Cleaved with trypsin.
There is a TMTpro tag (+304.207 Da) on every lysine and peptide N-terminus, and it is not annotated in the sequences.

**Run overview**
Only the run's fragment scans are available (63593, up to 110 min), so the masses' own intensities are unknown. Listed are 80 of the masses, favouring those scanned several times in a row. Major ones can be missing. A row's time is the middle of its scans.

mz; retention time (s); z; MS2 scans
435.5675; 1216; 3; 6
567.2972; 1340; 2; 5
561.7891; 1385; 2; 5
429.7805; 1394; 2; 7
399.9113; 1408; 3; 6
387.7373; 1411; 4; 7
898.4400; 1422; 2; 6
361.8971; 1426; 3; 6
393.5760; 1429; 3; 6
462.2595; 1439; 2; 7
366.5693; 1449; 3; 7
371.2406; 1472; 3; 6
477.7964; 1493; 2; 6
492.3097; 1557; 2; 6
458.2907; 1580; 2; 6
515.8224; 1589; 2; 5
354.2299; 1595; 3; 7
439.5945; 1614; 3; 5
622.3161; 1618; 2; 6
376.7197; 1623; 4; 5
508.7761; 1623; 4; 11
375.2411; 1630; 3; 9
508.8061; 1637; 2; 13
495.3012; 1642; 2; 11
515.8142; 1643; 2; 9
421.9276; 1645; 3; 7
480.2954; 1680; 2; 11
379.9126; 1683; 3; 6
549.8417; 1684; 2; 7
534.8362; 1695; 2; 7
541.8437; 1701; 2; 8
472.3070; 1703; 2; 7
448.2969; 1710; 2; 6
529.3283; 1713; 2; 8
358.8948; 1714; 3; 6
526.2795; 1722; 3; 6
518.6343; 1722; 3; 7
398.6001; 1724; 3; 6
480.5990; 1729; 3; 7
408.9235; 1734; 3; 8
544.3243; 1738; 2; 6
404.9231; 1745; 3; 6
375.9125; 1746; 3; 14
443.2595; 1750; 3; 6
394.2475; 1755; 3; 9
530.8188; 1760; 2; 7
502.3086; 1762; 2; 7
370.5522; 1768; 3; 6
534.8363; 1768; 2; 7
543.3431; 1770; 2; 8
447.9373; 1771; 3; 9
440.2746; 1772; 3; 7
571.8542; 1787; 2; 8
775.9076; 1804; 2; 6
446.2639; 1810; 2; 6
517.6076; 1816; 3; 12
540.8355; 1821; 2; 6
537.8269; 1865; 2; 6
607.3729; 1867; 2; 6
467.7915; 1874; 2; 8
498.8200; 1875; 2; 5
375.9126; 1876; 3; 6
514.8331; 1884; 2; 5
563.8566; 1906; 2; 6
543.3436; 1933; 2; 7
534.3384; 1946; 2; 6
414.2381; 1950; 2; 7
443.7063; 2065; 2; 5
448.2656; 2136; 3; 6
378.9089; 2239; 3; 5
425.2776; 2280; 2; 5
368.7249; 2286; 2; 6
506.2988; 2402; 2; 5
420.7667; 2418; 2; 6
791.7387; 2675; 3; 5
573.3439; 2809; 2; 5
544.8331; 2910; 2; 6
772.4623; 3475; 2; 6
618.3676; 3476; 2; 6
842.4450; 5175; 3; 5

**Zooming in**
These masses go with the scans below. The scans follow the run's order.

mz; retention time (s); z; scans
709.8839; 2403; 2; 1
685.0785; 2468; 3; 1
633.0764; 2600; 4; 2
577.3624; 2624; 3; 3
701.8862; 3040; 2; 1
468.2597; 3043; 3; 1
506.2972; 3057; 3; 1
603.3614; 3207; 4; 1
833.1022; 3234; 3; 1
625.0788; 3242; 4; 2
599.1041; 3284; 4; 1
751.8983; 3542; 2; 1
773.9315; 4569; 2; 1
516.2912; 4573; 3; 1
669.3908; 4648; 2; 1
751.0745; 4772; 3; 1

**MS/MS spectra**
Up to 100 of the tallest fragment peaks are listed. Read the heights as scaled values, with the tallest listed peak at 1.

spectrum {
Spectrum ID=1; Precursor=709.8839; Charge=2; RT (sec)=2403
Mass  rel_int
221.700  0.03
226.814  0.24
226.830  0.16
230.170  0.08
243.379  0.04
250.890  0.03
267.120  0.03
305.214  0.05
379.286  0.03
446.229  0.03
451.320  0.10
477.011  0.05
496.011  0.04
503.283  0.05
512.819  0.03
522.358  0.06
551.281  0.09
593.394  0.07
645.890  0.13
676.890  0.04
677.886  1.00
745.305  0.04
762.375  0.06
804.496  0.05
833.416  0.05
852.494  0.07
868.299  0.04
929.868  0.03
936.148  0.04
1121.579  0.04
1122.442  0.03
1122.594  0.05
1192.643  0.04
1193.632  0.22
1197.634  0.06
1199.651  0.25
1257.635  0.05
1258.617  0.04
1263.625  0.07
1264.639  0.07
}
Interpreted peaks: 451.32 -> y1 +K, 522.36 -> y2 +A, 593.39 -> y3 +A, 852.49 -> y5 +QM, 762.38 -> b4-CH4SO, 833.42 -> b5-CH4SO, 677.89 -> p-CH4SO(2+), 305.21 -> tag ion
Best candidate: M[+15.9949]DQMAAK (about even, 50%); or MDQM[+15.9949]AAK (about even, 40%)

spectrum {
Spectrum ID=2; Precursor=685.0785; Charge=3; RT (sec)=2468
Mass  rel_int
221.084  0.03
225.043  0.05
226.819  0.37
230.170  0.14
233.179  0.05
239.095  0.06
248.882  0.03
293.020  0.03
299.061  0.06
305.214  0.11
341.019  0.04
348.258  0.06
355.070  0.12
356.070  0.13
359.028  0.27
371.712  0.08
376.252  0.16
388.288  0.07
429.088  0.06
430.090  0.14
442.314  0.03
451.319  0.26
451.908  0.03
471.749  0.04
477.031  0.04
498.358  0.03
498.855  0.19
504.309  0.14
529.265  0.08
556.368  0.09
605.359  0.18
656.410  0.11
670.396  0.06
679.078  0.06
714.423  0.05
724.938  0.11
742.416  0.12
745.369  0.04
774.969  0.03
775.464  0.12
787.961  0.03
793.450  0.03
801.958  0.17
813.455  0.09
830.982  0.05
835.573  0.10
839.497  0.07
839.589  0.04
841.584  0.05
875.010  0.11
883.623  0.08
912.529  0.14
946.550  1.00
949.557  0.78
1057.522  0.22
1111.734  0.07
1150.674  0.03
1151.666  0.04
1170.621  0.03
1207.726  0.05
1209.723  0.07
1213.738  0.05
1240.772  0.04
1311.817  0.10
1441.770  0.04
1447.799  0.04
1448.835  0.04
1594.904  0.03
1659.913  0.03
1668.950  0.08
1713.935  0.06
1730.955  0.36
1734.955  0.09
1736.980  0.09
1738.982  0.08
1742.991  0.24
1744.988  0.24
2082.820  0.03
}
Interpreted peaks: 451.32 -> y1 +K, 883.62 -> y2 +K, 442.31 -> y2(2+), 498.86 -> y3(2+) +L, 1111.73 -> y4 +D, 556.37 -> y4(2+), 1240.77 -> y5 +E, 1311.82 -> y6 +A, 656.41 -> y6(2+), 724.94 -> y7(2+) +H, 775.46 -> y8(2+) +T, 839.50 -> y9(2+) +Q, 376.25 -> b1 +A, 504.31 -> b2 +Q, 605.36 -> b3 +T, 742.42 -> b4 +H, 371.71 -> b4(2+), 813.46 -> b5 +A, 471.75 -> b6(2+) +E, 1057.52 -> b7 +D, 529.27 -> b7(2+), 801.96 -> b9(2+) +LK, 830.98 -> y9-NH3(2+), 793.45 -> b9-NH3(2+), 348.26 -> a1, 714.42 -> a4, 679.08 -> p-H2O(3+), 305.21 -> tag ion
Best candidate: AQTHAEDLKK (almost certain, 99%)

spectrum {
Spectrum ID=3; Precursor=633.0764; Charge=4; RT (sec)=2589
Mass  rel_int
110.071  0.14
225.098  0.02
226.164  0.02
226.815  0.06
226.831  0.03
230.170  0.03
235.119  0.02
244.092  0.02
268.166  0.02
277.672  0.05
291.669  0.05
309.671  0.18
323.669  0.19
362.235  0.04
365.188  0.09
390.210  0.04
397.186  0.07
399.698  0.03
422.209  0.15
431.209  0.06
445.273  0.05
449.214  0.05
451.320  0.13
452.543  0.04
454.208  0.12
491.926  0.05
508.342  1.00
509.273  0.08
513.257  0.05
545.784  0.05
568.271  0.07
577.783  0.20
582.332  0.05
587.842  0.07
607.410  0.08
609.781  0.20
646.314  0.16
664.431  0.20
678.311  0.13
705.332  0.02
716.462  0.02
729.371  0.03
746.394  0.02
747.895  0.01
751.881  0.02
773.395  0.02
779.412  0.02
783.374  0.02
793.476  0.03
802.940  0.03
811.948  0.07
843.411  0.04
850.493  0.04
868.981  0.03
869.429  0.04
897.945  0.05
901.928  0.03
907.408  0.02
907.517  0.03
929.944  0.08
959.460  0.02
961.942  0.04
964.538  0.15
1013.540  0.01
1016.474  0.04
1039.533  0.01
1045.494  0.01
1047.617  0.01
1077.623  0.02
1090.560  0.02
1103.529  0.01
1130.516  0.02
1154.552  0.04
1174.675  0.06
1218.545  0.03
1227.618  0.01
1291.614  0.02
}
Interpreted peaks: 451.32 -> y1 +K, 226.16 -> y1(2+), 508.34 -> y2 +G, 607.41 -> y3 +V, 664.43 -> y4 +G, 793.48 -> y5 +E, 850.49 -> y6 +G, 907.52 -> y7 +G, 964.54 -> y8 +G, 1077.62 -> y9 +L, 1174.68 -> y10 +P, 587.84 -> y10(2+), 811.95 -> y14(2+), 362.24 -> b1 +G, 509.27 -> b2 +M[+15.9949], 323.67 -> b3(2+) +H, 397.19 -> b4(2+) +M[+15.9949], 907.41 -> b5 +N, 454.21 -> b5(2+), 1103.53 -> b7 +PV, 1218.55 -> b8 +D, 609.78 -> b8(2+), 678.31 -> b9(2+) +H, 452.54 -> b9(3+), 783.37 -> b11(2+) +PL, 961.94 -> b16(2+), 802.94 -> y14-H2O(2+), 445.27 -> b2-CH4SO, 582.33 -> b3-CH4SO, 729.37 -> b4-CH4SO, 843.41 -> b5-CH4SO, 1039.53 -> b7-CH4SO, 1154.55 -> b8-CH4SO, 1291.61 -> b9-CH4SO, 235.12 -> internal HP, 244.09 -> internal GGE, 268.17 -> internal PLG, 449.21 -> internal PVDH, 110.07 -> Imm-H
Best candidate: GM[+15.9949]HM[+15.9949]NPVDHPLGGGEGVGK (almost certain, 99%)

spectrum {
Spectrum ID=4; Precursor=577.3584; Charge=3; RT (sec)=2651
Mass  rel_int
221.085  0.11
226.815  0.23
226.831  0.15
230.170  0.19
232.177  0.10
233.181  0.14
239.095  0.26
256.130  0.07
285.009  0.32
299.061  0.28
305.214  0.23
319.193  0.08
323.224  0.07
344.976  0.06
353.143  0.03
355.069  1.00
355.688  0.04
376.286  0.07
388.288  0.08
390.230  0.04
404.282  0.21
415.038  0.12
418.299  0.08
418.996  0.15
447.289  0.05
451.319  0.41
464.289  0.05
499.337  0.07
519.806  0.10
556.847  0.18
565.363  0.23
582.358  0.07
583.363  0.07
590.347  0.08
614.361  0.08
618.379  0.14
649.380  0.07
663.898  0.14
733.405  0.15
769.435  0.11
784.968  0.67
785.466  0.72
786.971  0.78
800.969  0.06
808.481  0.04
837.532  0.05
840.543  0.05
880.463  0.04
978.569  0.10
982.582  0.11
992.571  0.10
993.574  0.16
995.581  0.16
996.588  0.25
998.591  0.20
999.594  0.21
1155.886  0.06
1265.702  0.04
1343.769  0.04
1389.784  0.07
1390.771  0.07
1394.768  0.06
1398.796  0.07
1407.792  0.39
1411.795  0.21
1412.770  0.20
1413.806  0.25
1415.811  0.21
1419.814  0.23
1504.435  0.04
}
Interpreted peaks: 451.32 -> y1 +K, 565.36 -> y2 +N, 499.34 -> y3(2+) +K, 556.85 -> y4(2+) +D, 614.36 -> y5(2+) +D, 663.90 -> y6(2+) +V, 404.28 -> b1 +V, 618.38 -> b3 +VD, 733.41 -> b4 +D, 583.36 -> b5(2+) +K, 376.29 -> a1, 305.21 -> tag ion
Best candidate: VVDDKNK (highly likely, 90%)

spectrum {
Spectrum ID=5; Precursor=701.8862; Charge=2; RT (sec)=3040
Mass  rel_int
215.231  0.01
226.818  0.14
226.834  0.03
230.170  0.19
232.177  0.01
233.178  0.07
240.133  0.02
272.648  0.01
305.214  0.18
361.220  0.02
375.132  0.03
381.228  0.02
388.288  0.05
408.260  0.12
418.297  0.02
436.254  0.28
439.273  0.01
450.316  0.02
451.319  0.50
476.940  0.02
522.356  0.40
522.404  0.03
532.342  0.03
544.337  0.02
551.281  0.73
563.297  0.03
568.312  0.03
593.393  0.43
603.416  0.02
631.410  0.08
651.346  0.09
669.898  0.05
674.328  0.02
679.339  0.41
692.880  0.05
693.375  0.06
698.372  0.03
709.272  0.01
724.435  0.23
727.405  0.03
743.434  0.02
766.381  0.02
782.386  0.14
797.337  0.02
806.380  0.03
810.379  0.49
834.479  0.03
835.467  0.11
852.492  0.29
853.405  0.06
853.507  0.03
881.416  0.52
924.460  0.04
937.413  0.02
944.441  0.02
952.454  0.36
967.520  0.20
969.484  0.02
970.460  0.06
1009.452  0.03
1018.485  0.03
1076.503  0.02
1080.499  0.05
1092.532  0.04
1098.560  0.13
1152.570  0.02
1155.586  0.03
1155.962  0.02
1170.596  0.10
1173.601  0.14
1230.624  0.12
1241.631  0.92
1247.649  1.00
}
Interpreted peaks: 451.32 -> y1 +K, 522.36 -> y2 +A, 593.39 -> y3 +A, 724.44 -> y4 +M, 852.49 -> y5 +Q, 967.52 -> y6 +D, 436.25 -> b1 +M, 551.28 -> b2 +D, 679.34 -> b3 +Q, 810.38 -> b4 +M, 881.42 -> b5 +A, 952.45 -> b6 +A, 835.47 -> y5-NH3, 408.26 -> a1, 651.35 -> a3, 782.39 -> a4, 924.46 -> a6, 692.88 -> p-H2O(2+), 693.38 -> p-NH3(2+), 375.13 -> internal DQM, 305.21 -> tag ion
Best candidate: MDQMAAK (almost certain, 99%)

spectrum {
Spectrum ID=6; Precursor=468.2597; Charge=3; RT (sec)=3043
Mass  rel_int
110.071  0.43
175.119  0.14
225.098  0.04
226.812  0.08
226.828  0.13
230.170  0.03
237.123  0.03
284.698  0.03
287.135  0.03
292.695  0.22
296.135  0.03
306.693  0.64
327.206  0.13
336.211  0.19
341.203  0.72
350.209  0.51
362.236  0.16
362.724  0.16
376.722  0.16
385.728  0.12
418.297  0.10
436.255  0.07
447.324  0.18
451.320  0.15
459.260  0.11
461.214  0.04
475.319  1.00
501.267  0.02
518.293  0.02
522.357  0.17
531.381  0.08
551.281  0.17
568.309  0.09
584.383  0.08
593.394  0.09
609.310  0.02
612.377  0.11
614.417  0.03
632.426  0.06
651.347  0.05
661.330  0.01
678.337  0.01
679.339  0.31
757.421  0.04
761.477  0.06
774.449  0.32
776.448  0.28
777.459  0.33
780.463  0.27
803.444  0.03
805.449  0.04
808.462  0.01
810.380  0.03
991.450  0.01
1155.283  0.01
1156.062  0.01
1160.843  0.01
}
The same neutral mass as scan 5, in a different charge state and at about the same time. Recurring here: that scan's b1, b2, b3, b4, y1, y2 and y3.
Interpreted peaks: 451.32 -> y1 +K, 522.36 -> y2 +A, 593.39 -> y3 +A, 362.72 -> y4(2+) +M, 436.26 -> b1 +M, 551.28 -> b2 +D, 679.34 -> b3 +Q, 810.38 -> b4 +M, 661.33 -> b3-H2O, 651.35 -> a3
Best candidate: MDQMAAK (highly likely, 90%)

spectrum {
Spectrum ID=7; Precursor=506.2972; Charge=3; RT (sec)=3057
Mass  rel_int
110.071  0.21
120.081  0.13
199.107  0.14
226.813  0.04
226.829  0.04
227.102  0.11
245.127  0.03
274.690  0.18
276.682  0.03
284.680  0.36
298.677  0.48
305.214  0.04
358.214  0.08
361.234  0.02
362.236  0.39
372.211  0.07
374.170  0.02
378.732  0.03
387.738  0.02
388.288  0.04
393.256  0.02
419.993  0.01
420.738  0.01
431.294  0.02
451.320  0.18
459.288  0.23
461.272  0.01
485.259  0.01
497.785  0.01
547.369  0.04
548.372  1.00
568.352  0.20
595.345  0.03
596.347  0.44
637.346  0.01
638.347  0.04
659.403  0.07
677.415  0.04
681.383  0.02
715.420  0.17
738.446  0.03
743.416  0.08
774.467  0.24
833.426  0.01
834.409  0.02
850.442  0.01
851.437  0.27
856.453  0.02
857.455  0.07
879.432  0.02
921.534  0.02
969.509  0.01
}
Interpreted peaks: 451.32 -> y1 +K, 548.37 -> y2 +P, 274.69 -> y2(2+), 677.42 -> y3 +E, 774.47 -> y4 +P, 387.74 -> y4(2+), 921.53 -> y5 +F, 461.27 -> y5(2+), 362.24 -> b1 +G, 459.29 -> b2 +P, 596.35 -> b3 +H, 298.68 -> b3(2+), 743.42 -> b4 +F, 372.21 -> b4(2+), 420.74 -> b5(2+) +P, 969.51 -> b6 +E, 485.26 -> b6(2+), 659.40 -> y3-H2O, 378.73 -> y4-H2O(2+), 431.29 -> a2, 568.35 -> a3, 715.42 -> a4, 199.11 -> internal PE-CO, 227.10 -> internal PE, 245.13 -> internal FP, 374.17 -> internal FPE, 110.07 -> Imm-H, 120.08 -> Imm-F, 305.21 -> tag ion
Best candidate: GPHFPEPK (almost certain, 99%)

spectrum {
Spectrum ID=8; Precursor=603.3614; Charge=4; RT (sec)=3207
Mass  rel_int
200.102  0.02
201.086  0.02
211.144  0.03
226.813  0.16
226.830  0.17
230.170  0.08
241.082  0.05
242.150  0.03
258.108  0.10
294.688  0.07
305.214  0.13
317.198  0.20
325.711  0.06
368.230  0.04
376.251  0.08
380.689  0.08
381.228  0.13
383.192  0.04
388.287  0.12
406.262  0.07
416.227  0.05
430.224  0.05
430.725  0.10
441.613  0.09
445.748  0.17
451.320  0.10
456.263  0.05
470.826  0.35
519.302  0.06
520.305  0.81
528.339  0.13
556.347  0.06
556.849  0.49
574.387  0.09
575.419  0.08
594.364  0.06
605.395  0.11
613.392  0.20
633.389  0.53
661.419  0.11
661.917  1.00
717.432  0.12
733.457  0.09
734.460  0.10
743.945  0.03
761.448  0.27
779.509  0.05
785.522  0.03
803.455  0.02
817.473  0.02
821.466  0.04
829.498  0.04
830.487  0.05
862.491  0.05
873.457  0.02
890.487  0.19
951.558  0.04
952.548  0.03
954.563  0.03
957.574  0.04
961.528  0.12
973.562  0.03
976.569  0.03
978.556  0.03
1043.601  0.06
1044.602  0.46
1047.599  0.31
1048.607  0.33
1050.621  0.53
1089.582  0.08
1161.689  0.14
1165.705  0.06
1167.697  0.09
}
Interpreted peaks: 451.32 -> y1 +K, 470.83 -> y3(2+) +GK, 661.42 -> y7(2+), 406.26 -> b1 +T, 520.31 -> b2 +N, 633.39 -> b3 +L, 761.45 -> b4 +Q, 890.49 -> b5 +E, 961.53 -> b6 +A, 1089.58 -> b7 +Q, 873.46 -> b5-NH3, 605.40 -> a3, 733.46 -> a4, 862.49 -> a5, 305.21 -> tag ion
Best candidate: TNLQEAQPLGNGKK (almost certain, 99%)

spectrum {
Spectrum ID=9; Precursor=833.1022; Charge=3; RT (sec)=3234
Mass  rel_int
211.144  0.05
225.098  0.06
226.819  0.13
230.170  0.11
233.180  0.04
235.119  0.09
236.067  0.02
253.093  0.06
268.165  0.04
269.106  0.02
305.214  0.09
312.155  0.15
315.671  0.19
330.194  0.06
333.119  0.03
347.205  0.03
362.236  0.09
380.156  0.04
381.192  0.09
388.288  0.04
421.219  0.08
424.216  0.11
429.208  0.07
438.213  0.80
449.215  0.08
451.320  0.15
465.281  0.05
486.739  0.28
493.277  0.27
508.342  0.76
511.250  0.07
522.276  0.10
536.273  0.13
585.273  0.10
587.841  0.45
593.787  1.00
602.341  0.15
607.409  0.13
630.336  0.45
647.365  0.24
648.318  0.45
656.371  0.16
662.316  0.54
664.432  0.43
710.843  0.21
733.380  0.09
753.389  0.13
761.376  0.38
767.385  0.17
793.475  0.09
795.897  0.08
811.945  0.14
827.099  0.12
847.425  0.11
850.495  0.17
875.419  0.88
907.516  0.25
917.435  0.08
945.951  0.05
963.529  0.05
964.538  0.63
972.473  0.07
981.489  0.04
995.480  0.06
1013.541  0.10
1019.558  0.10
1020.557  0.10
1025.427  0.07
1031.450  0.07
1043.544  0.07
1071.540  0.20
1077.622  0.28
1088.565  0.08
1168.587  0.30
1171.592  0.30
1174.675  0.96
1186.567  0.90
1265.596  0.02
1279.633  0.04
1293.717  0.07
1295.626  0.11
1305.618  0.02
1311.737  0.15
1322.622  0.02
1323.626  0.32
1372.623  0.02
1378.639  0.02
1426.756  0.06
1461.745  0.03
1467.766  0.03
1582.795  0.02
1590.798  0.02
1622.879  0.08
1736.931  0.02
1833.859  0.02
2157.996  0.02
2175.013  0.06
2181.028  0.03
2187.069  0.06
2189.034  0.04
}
Relative to scan 3, this peptide measures about 31.99 Da lighter. Shared peaks include that scan's y5, y6, y7, y8, y9, y10, y10(2+) and y14(2+). Shifted by that mass, divided by the ion's charge: scan 3's b4(2+) to 381.19, b5 to 875.42, b5(2+) to 438.21, b7 to 1071.54, b8 to 1186.57.
Interpreted peaks: 451.32 -> y1 +K, 508.34 -> y2 +G, 607.41 -> y3 +V, 664.43 -> y4 +G, 793.48 -> y5 +E, 850.50 -> y6 +G, 907.52 -> y7 +G, 964.54 -> y8 +G, 1077.62 -> y9 +L, 1174.68 -> y10 +P, 587.84 -> y10(2+), 1311.74 -> y11 +H, 656.37 -> y11(2+), 1426.76 -> y12 +D, 1622.88 -> y14 +PV, 811.95 -> y14(2+), 1736.93 -> y15 +N, 362.24 -> b1 +G, 493.28 -> b2 +M, 630.34 -> b3 +H, 315.67 -> b3(2+), 761.38 -> b4 +M, 381.19 -> b4(2+), 875.42 -> b5 +N, 438.21 -> b5(2+), 972.47 -> b6 +P, 486.74 -> b6(2+), 1071.54 -> b7 +V, 536.27 -> b7(2+), 1186.57 -> b8 +D, 593.79 -> b8(2+), 1323.63 -> b9 +H, 662.32 -> b9(2+), 710.84 -> b10(2+) +P, 767.39 -> b11(2+) +L, 1590.80 -> b12 +G, 795.90 -> b12(2+), 1833.86 -> b15 +GGE, 917.44 -> b15(2+), 945.95 -> b16(2+) +G, 995.48 -> b17(2+) +V, 1293.72 -> y11-H2O, 647.37 -> y11-H2O(2+), 429.21 -> b5-H2O(2+), 585.27 -> b8-NH3(2+), 1305.62 -> b9-H2O, 465.28 -> a2, 602.34 -> a3, 733.38 -> a4, 847.43 -> a5, 1043.54 -> a7, 1295.63 -> a9, 827.10 -> p-H2O(3+), 211.14 -> internal PL, 225.10 -> internal DH-CO, 235.12 -> internal HP, 253.09 -> internal DH, 268.17 -> internal PLG, 269.11 -> internal MH, 312.16 -> internal PVD, 449.22 -> internal PVDH, 511.25 -> internal PLGGGE, 305.21 -> tag ion
Best candidate: GMHMNPVDHPLGGGEGVGK (almost certain, 99%)

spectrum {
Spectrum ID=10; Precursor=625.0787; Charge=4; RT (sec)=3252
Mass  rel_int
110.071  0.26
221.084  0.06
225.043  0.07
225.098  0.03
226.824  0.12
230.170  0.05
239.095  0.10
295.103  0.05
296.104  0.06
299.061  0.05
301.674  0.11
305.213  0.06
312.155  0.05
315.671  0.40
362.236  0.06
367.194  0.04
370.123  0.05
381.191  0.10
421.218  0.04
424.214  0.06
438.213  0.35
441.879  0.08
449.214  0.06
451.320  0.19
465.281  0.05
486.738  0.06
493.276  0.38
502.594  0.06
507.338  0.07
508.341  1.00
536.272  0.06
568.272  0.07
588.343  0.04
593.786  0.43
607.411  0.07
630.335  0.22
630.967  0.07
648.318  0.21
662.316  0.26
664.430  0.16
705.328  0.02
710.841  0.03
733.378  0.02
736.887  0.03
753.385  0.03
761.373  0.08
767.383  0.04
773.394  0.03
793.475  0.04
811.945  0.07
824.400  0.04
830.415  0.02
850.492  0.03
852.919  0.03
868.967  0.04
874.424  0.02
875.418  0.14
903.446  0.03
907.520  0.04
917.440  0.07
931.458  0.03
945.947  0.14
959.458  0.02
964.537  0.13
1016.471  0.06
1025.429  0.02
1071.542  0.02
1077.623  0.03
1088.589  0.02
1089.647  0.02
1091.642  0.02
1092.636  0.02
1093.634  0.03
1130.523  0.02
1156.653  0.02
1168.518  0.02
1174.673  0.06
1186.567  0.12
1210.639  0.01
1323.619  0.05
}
The same neutral mass as scan 9, at another charge and at about the same time. Recurring here: that scan's y4, y5, y6, y7, y8, y9, y10 and y14(2+).
Interpreted peaks: 451.32 -> y1 +K, 508.34 -> y2 +G, 607.41 -> y3 +V, 664.43 -> y4 +G, 793.48 -> y5 +E, 850.49 -> y6 +G, 907.52 -> y7 +G, 964.54 -> y8 +G, 1077.62 -> y9 +L, 1174.67 -> y10 +P, 811.95 -> y14(2+), 868.97 -> y15(2+) +N, 362.24 -> b1 +G, 493.28 -> b2 +M, 630.34 -> b3 +H, 315.67 -> b3(2+), 761.37 -> b4 +M, 381.19 -> b4(2+), 875.42 -> b5 +N, 438.21 -> b5(2+), 486.74 -> b6(2+) +P, 1071.54 -> b7 +V, 536.27 -> b7(2+), 1186.57 -> b8 +D, 593.79 -> b8(2+), 1323.62 -> b9 +H, 662.32 -> b9(2+), 441.88 -> b9(3+), 710.84 -> b10(2+) +P, 767.38 -> b11(2+) +L, 824.40 -> b13(2+) +GG, 852.92 -> b14(2+) +G, 917.44 -> b15(2+) +E, 945.95 -> b16(2+) +G, 630.97 -> b16(3+), 1156.65 -> y10-H2O, 465.28 -> a2, 733.38 -> a4, 312.16 -> internal PVD, 449.21 -> internal PVDH, 110.07 -> Imm-H, 305.21 -> tag ion
Best candidate: GMHMNPVDHPLGGGEGVGK (almost certain, 99%)

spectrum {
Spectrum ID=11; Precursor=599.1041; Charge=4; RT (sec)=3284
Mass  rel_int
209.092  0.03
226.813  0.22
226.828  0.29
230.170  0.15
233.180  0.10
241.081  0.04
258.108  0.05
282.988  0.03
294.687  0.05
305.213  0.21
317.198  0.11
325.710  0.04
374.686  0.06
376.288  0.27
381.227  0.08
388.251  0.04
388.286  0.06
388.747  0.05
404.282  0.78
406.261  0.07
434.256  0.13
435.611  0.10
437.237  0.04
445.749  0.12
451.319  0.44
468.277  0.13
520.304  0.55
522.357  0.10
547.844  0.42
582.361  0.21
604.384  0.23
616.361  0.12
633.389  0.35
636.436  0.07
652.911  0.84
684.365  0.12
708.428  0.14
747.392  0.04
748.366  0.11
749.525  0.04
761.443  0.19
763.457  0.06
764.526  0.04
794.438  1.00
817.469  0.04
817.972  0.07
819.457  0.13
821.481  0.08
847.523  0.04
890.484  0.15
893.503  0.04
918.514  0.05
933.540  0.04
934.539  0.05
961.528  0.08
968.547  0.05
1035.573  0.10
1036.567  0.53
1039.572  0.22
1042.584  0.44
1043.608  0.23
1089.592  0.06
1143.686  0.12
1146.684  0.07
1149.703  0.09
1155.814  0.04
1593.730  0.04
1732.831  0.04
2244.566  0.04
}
Compared with scan 8, this peptide measures about 17.03 Da lighter. Recurring here: scan 8's b1, b2, b3, b4, b5, b6, b7 and y1. Moved by the same mass, divided by the ion's charge: that scan's y7(2+) to 652.91.
Interpreted peaks: 451.32 -> y1 +K, 547.84 -> y5(2+), 604.38 -> y6(2+) +L, 652.91 -> y7(2+) +P, 435.61 -> y7(3+), 406.26 -> b1 +T, 520.30 -> b2 +N, 633.39 -> b3 +L, 761.44 -> b4 +Q, 890.48 -> b5 +E, 961.53 -> b6 +A, 1089.59 -> b7 +Q, 708.43 -> y8-NH3(2+), 616.36 -> b3-NH3, 305.21 -> tag ion
Best candidate: TNLQEAQPLGN[-17.0265]GKK (more likely than not, 70%)

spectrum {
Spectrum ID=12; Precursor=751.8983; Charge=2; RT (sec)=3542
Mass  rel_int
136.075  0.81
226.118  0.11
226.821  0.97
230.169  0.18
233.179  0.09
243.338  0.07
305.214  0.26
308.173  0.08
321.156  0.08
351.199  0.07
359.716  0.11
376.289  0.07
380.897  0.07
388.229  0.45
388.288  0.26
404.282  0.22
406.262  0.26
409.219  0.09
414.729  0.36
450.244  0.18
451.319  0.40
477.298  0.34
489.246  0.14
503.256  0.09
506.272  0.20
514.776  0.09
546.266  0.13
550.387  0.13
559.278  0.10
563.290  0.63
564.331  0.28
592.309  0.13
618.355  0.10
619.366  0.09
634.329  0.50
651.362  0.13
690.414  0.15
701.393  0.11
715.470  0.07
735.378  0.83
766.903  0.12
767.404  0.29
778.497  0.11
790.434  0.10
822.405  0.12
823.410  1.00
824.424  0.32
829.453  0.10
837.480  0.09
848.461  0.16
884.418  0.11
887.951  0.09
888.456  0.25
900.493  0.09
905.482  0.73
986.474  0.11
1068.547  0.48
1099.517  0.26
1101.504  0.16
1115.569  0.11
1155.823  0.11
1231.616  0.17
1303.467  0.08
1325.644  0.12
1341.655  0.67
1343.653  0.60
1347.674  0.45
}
Interpreted peaks: 388.23 -> y3 +NVR, 503.26 -> y4 +D, 884.42 -> y7 +AFY, 1099.52 -> y9 +SQ, 404.28 -> b1 +V, 619.37 -> b3 +SQ, 690.41 -> b4 +A, 837.48 -> b5 +F, 1115.57 -> b7 +YD, 376.29 -> a1, 136.08 -> Imm-Y, 305.21 -> tag ion
Best candidate: VSQAFYDNVR (highly likely, 90%)

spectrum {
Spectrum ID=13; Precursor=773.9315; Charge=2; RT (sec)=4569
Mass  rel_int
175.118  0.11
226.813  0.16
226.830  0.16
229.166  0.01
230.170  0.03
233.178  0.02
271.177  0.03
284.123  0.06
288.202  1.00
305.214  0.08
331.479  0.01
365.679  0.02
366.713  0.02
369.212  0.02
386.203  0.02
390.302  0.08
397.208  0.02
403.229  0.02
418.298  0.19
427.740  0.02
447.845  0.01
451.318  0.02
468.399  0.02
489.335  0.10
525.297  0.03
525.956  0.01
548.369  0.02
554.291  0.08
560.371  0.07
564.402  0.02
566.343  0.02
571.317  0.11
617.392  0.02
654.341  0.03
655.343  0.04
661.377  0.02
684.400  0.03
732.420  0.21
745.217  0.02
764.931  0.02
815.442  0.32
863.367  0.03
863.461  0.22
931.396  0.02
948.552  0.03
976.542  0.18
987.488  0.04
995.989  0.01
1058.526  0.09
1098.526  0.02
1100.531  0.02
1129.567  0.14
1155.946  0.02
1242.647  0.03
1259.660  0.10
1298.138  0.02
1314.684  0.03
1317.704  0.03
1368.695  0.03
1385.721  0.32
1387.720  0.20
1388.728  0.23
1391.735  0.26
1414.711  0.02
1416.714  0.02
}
Interpreted peaks: 175.12 -> y1 +R, 288.20 -> y2 +L, 403.23 -> y3 +D, 571.32 -> y5 +PA, 684.40 -> y6 +I, 815.44 -> y7 +M, 987.49 -> y9 +GD, 1058.53 -> y10 +A, 1129.57 -> y11 +A, 418.30 -> b1 +L, 489.34 -> b2 +A, 560.37 -> b3 +A, 617.39 -> b4 +G, 732.42 -> b5 +D, 863.46 -> b6 +M, 976.54 -> b7 +I, 1259.66 -> b10 +PAD, 271.18 -> y2-NH3, 386.20 -> y3-NH3, 554.29 -> y5-NH3, 390.30 -> a1, 948.55 -> a7, 764.93 -> p-H2O(2+), 284.12 -> internal PAD, 397.21 -> internal IPAD, 305.21 -> tag ion
Best candidate: LAAGDMIPADLR (almost certain, 99%)

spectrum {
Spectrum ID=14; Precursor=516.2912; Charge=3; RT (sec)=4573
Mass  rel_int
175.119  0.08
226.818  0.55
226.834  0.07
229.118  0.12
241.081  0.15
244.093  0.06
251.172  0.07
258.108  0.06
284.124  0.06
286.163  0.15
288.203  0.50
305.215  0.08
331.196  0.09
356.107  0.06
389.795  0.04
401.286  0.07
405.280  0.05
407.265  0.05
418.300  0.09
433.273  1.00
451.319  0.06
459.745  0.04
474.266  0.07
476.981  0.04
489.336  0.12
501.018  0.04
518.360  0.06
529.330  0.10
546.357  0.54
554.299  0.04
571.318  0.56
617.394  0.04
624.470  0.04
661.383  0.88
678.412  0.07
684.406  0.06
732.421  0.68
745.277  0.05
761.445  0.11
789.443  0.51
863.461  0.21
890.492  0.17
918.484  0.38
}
The same neutral mass as scan 13, at another charge and at about the same time. Recurring here: scan 13's b2, b4, b5, b6, y1, y2, y5 and y6.
Interpreted peaks: 175.12 -> y1 +R, 288.20 -> y2 +L, 474.27 -> y4 +AD, 571.32 -> y5 +P, 286.16 -> y5(2+), 684.41 -> y6 +I, 418.30 -> b1 +L, 489.34 -> b2 +A, 617.39 -> b4 +AG, 732.42 -> b5 +D, 863.46 -> b6 +M, 554.30 -> y5-NH3, 244.09 -> internal AGD, 284.12 -> internal PAD, 305.22 -> tag ion
Best candidate: LAAGDMIPADLR (almost certain, 98%)

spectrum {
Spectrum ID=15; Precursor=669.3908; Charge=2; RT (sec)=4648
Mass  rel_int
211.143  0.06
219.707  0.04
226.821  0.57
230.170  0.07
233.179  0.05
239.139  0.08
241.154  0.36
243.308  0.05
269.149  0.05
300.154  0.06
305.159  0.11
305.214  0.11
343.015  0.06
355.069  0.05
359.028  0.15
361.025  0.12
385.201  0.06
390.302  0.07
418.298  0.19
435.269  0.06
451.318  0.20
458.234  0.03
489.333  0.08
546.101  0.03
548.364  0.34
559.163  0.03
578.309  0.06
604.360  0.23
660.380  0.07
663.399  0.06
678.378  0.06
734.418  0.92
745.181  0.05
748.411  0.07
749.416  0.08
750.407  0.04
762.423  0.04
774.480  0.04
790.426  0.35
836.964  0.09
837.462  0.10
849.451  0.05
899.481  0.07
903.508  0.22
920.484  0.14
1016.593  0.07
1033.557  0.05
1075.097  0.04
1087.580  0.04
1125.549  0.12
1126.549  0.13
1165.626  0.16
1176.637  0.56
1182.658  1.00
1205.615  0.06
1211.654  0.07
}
Interpreted peaks: 435.27 -> y3 +LFR, 734.42 -> y6 +GEI, 849.45 -> y7 +D, 920.48 -> y8 +A, 418.30 -> b1 +L, 489.33 -> b2 +A, 604.36 -> b3 +D, 790.43 -> b5 +GE, 903.51 -> b6 +I, 1016.59 -> b7 +L, 305.16 -> y2-NH3, 390.30 -> a1, 660.38 -> p-H2O(2+), 300.15 -> internal GEI, 305.21 -> tag ion
Best candidate: LADGEILFR (almost certain, 99%)

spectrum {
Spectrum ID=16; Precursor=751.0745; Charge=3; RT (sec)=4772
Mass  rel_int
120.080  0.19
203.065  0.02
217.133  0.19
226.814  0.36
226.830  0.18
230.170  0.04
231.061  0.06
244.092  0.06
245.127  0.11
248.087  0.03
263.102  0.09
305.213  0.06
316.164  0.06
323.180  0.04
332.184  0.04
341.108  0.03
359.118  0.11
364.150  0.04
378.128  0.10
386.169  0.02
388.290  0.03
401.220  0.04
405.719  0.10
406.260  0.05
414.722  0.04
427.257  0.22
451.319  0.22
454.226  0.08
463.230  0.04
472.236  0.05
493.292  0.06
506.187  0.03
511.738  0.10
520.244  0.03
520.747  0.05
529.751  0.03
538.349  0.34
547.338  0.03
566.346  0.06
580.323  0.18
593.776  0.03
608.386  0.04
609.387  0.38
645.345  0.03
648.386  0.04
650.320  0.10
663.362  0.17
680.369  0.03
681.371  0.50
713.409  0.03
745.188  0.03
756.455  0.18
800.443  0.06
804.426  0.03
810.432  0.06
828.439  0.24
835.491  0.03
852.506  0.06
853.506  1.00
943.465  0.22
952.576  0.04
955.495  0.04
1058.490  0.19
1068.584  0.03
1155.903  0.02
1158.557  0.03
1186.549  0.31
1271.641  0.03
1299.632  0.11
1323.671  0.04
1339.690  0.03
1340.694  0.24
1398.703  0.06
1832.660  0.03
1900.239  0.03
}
Interpreted peaks: 451.32 -> y1 +K, 538.35 -> y2 +S, 609.39 -> y3 +A, 756.46 -> y4 +F, 853.51 -> y5 +P, 427.26 -> y5(2+), 952.58 -> y6 +V, 406.26 -> b1 +T, 493.29 -> b2 +S, 580.32 -> b3 +S, 681.37 -> b4 +T, 828.44 -> b5 +F, 943.47 -> b6 +D, 1058.49 -> b7 +D, 1186.55 -> b8 +Q, 1299.63 -> b9 +L, 1398.70 -> b10 +V, 835.49 -> y5-H2O, 663.36 -> b4-H2O, 810.43 -> b5-H2O, 800.44 -> a5, 1158.56 -> a8, 1271.64 -> a9, 203.07 -> internal DD-CO, 217.13 -> internal PF-CO, 231.06 -> internal DD, 244.09 -> internal DQ, 245.13 -> internal PF, 263.10 -> internal FD, 316.16 -> internal PFA, 359.12 -> internal DDQ, 364.15 -> internal TFD, 378.13 -> internal FDD, 506.19 -> internal FDDQ, 120.08 -> Imm-F, 305.21 -> tag ion
Best candidate: TSSTFDDQLVPFASK (almost certain, 99%)

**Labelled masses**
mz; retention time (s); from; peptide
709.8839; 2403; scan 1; M[+15.9949]DQMAAK (site uncertain)
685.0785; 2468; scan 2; AQTHAEDLKK
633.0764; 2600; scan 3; GM[+15.9949]HM[+15.9949]NPVDHPLGGGEGVGK
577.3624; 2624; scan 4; VVDDKNK
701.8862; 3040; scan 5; MDQMAAK
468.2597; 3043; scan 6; MDQMAAK
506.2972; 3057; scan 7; GPHFPEPK
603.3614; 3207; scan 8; TNLQEAQPLGNGKK
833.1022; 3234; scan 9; GMHMNPVDHPLGGGEGVGK
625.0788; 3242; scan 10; GMHMNPVDHPLGGGEGVGK
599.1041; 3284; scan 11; TNLQEAQPLGN[-17.0265]GKK (uncertain)
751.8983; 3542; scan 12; VSQAFYDNVR
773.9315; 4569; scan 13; LAAGDMIPADLR
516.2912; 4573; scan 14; LAAGDMIPADLR
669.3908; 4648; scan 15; LADGEILFR
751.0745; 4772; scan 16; TSSTFDDQLVPFASK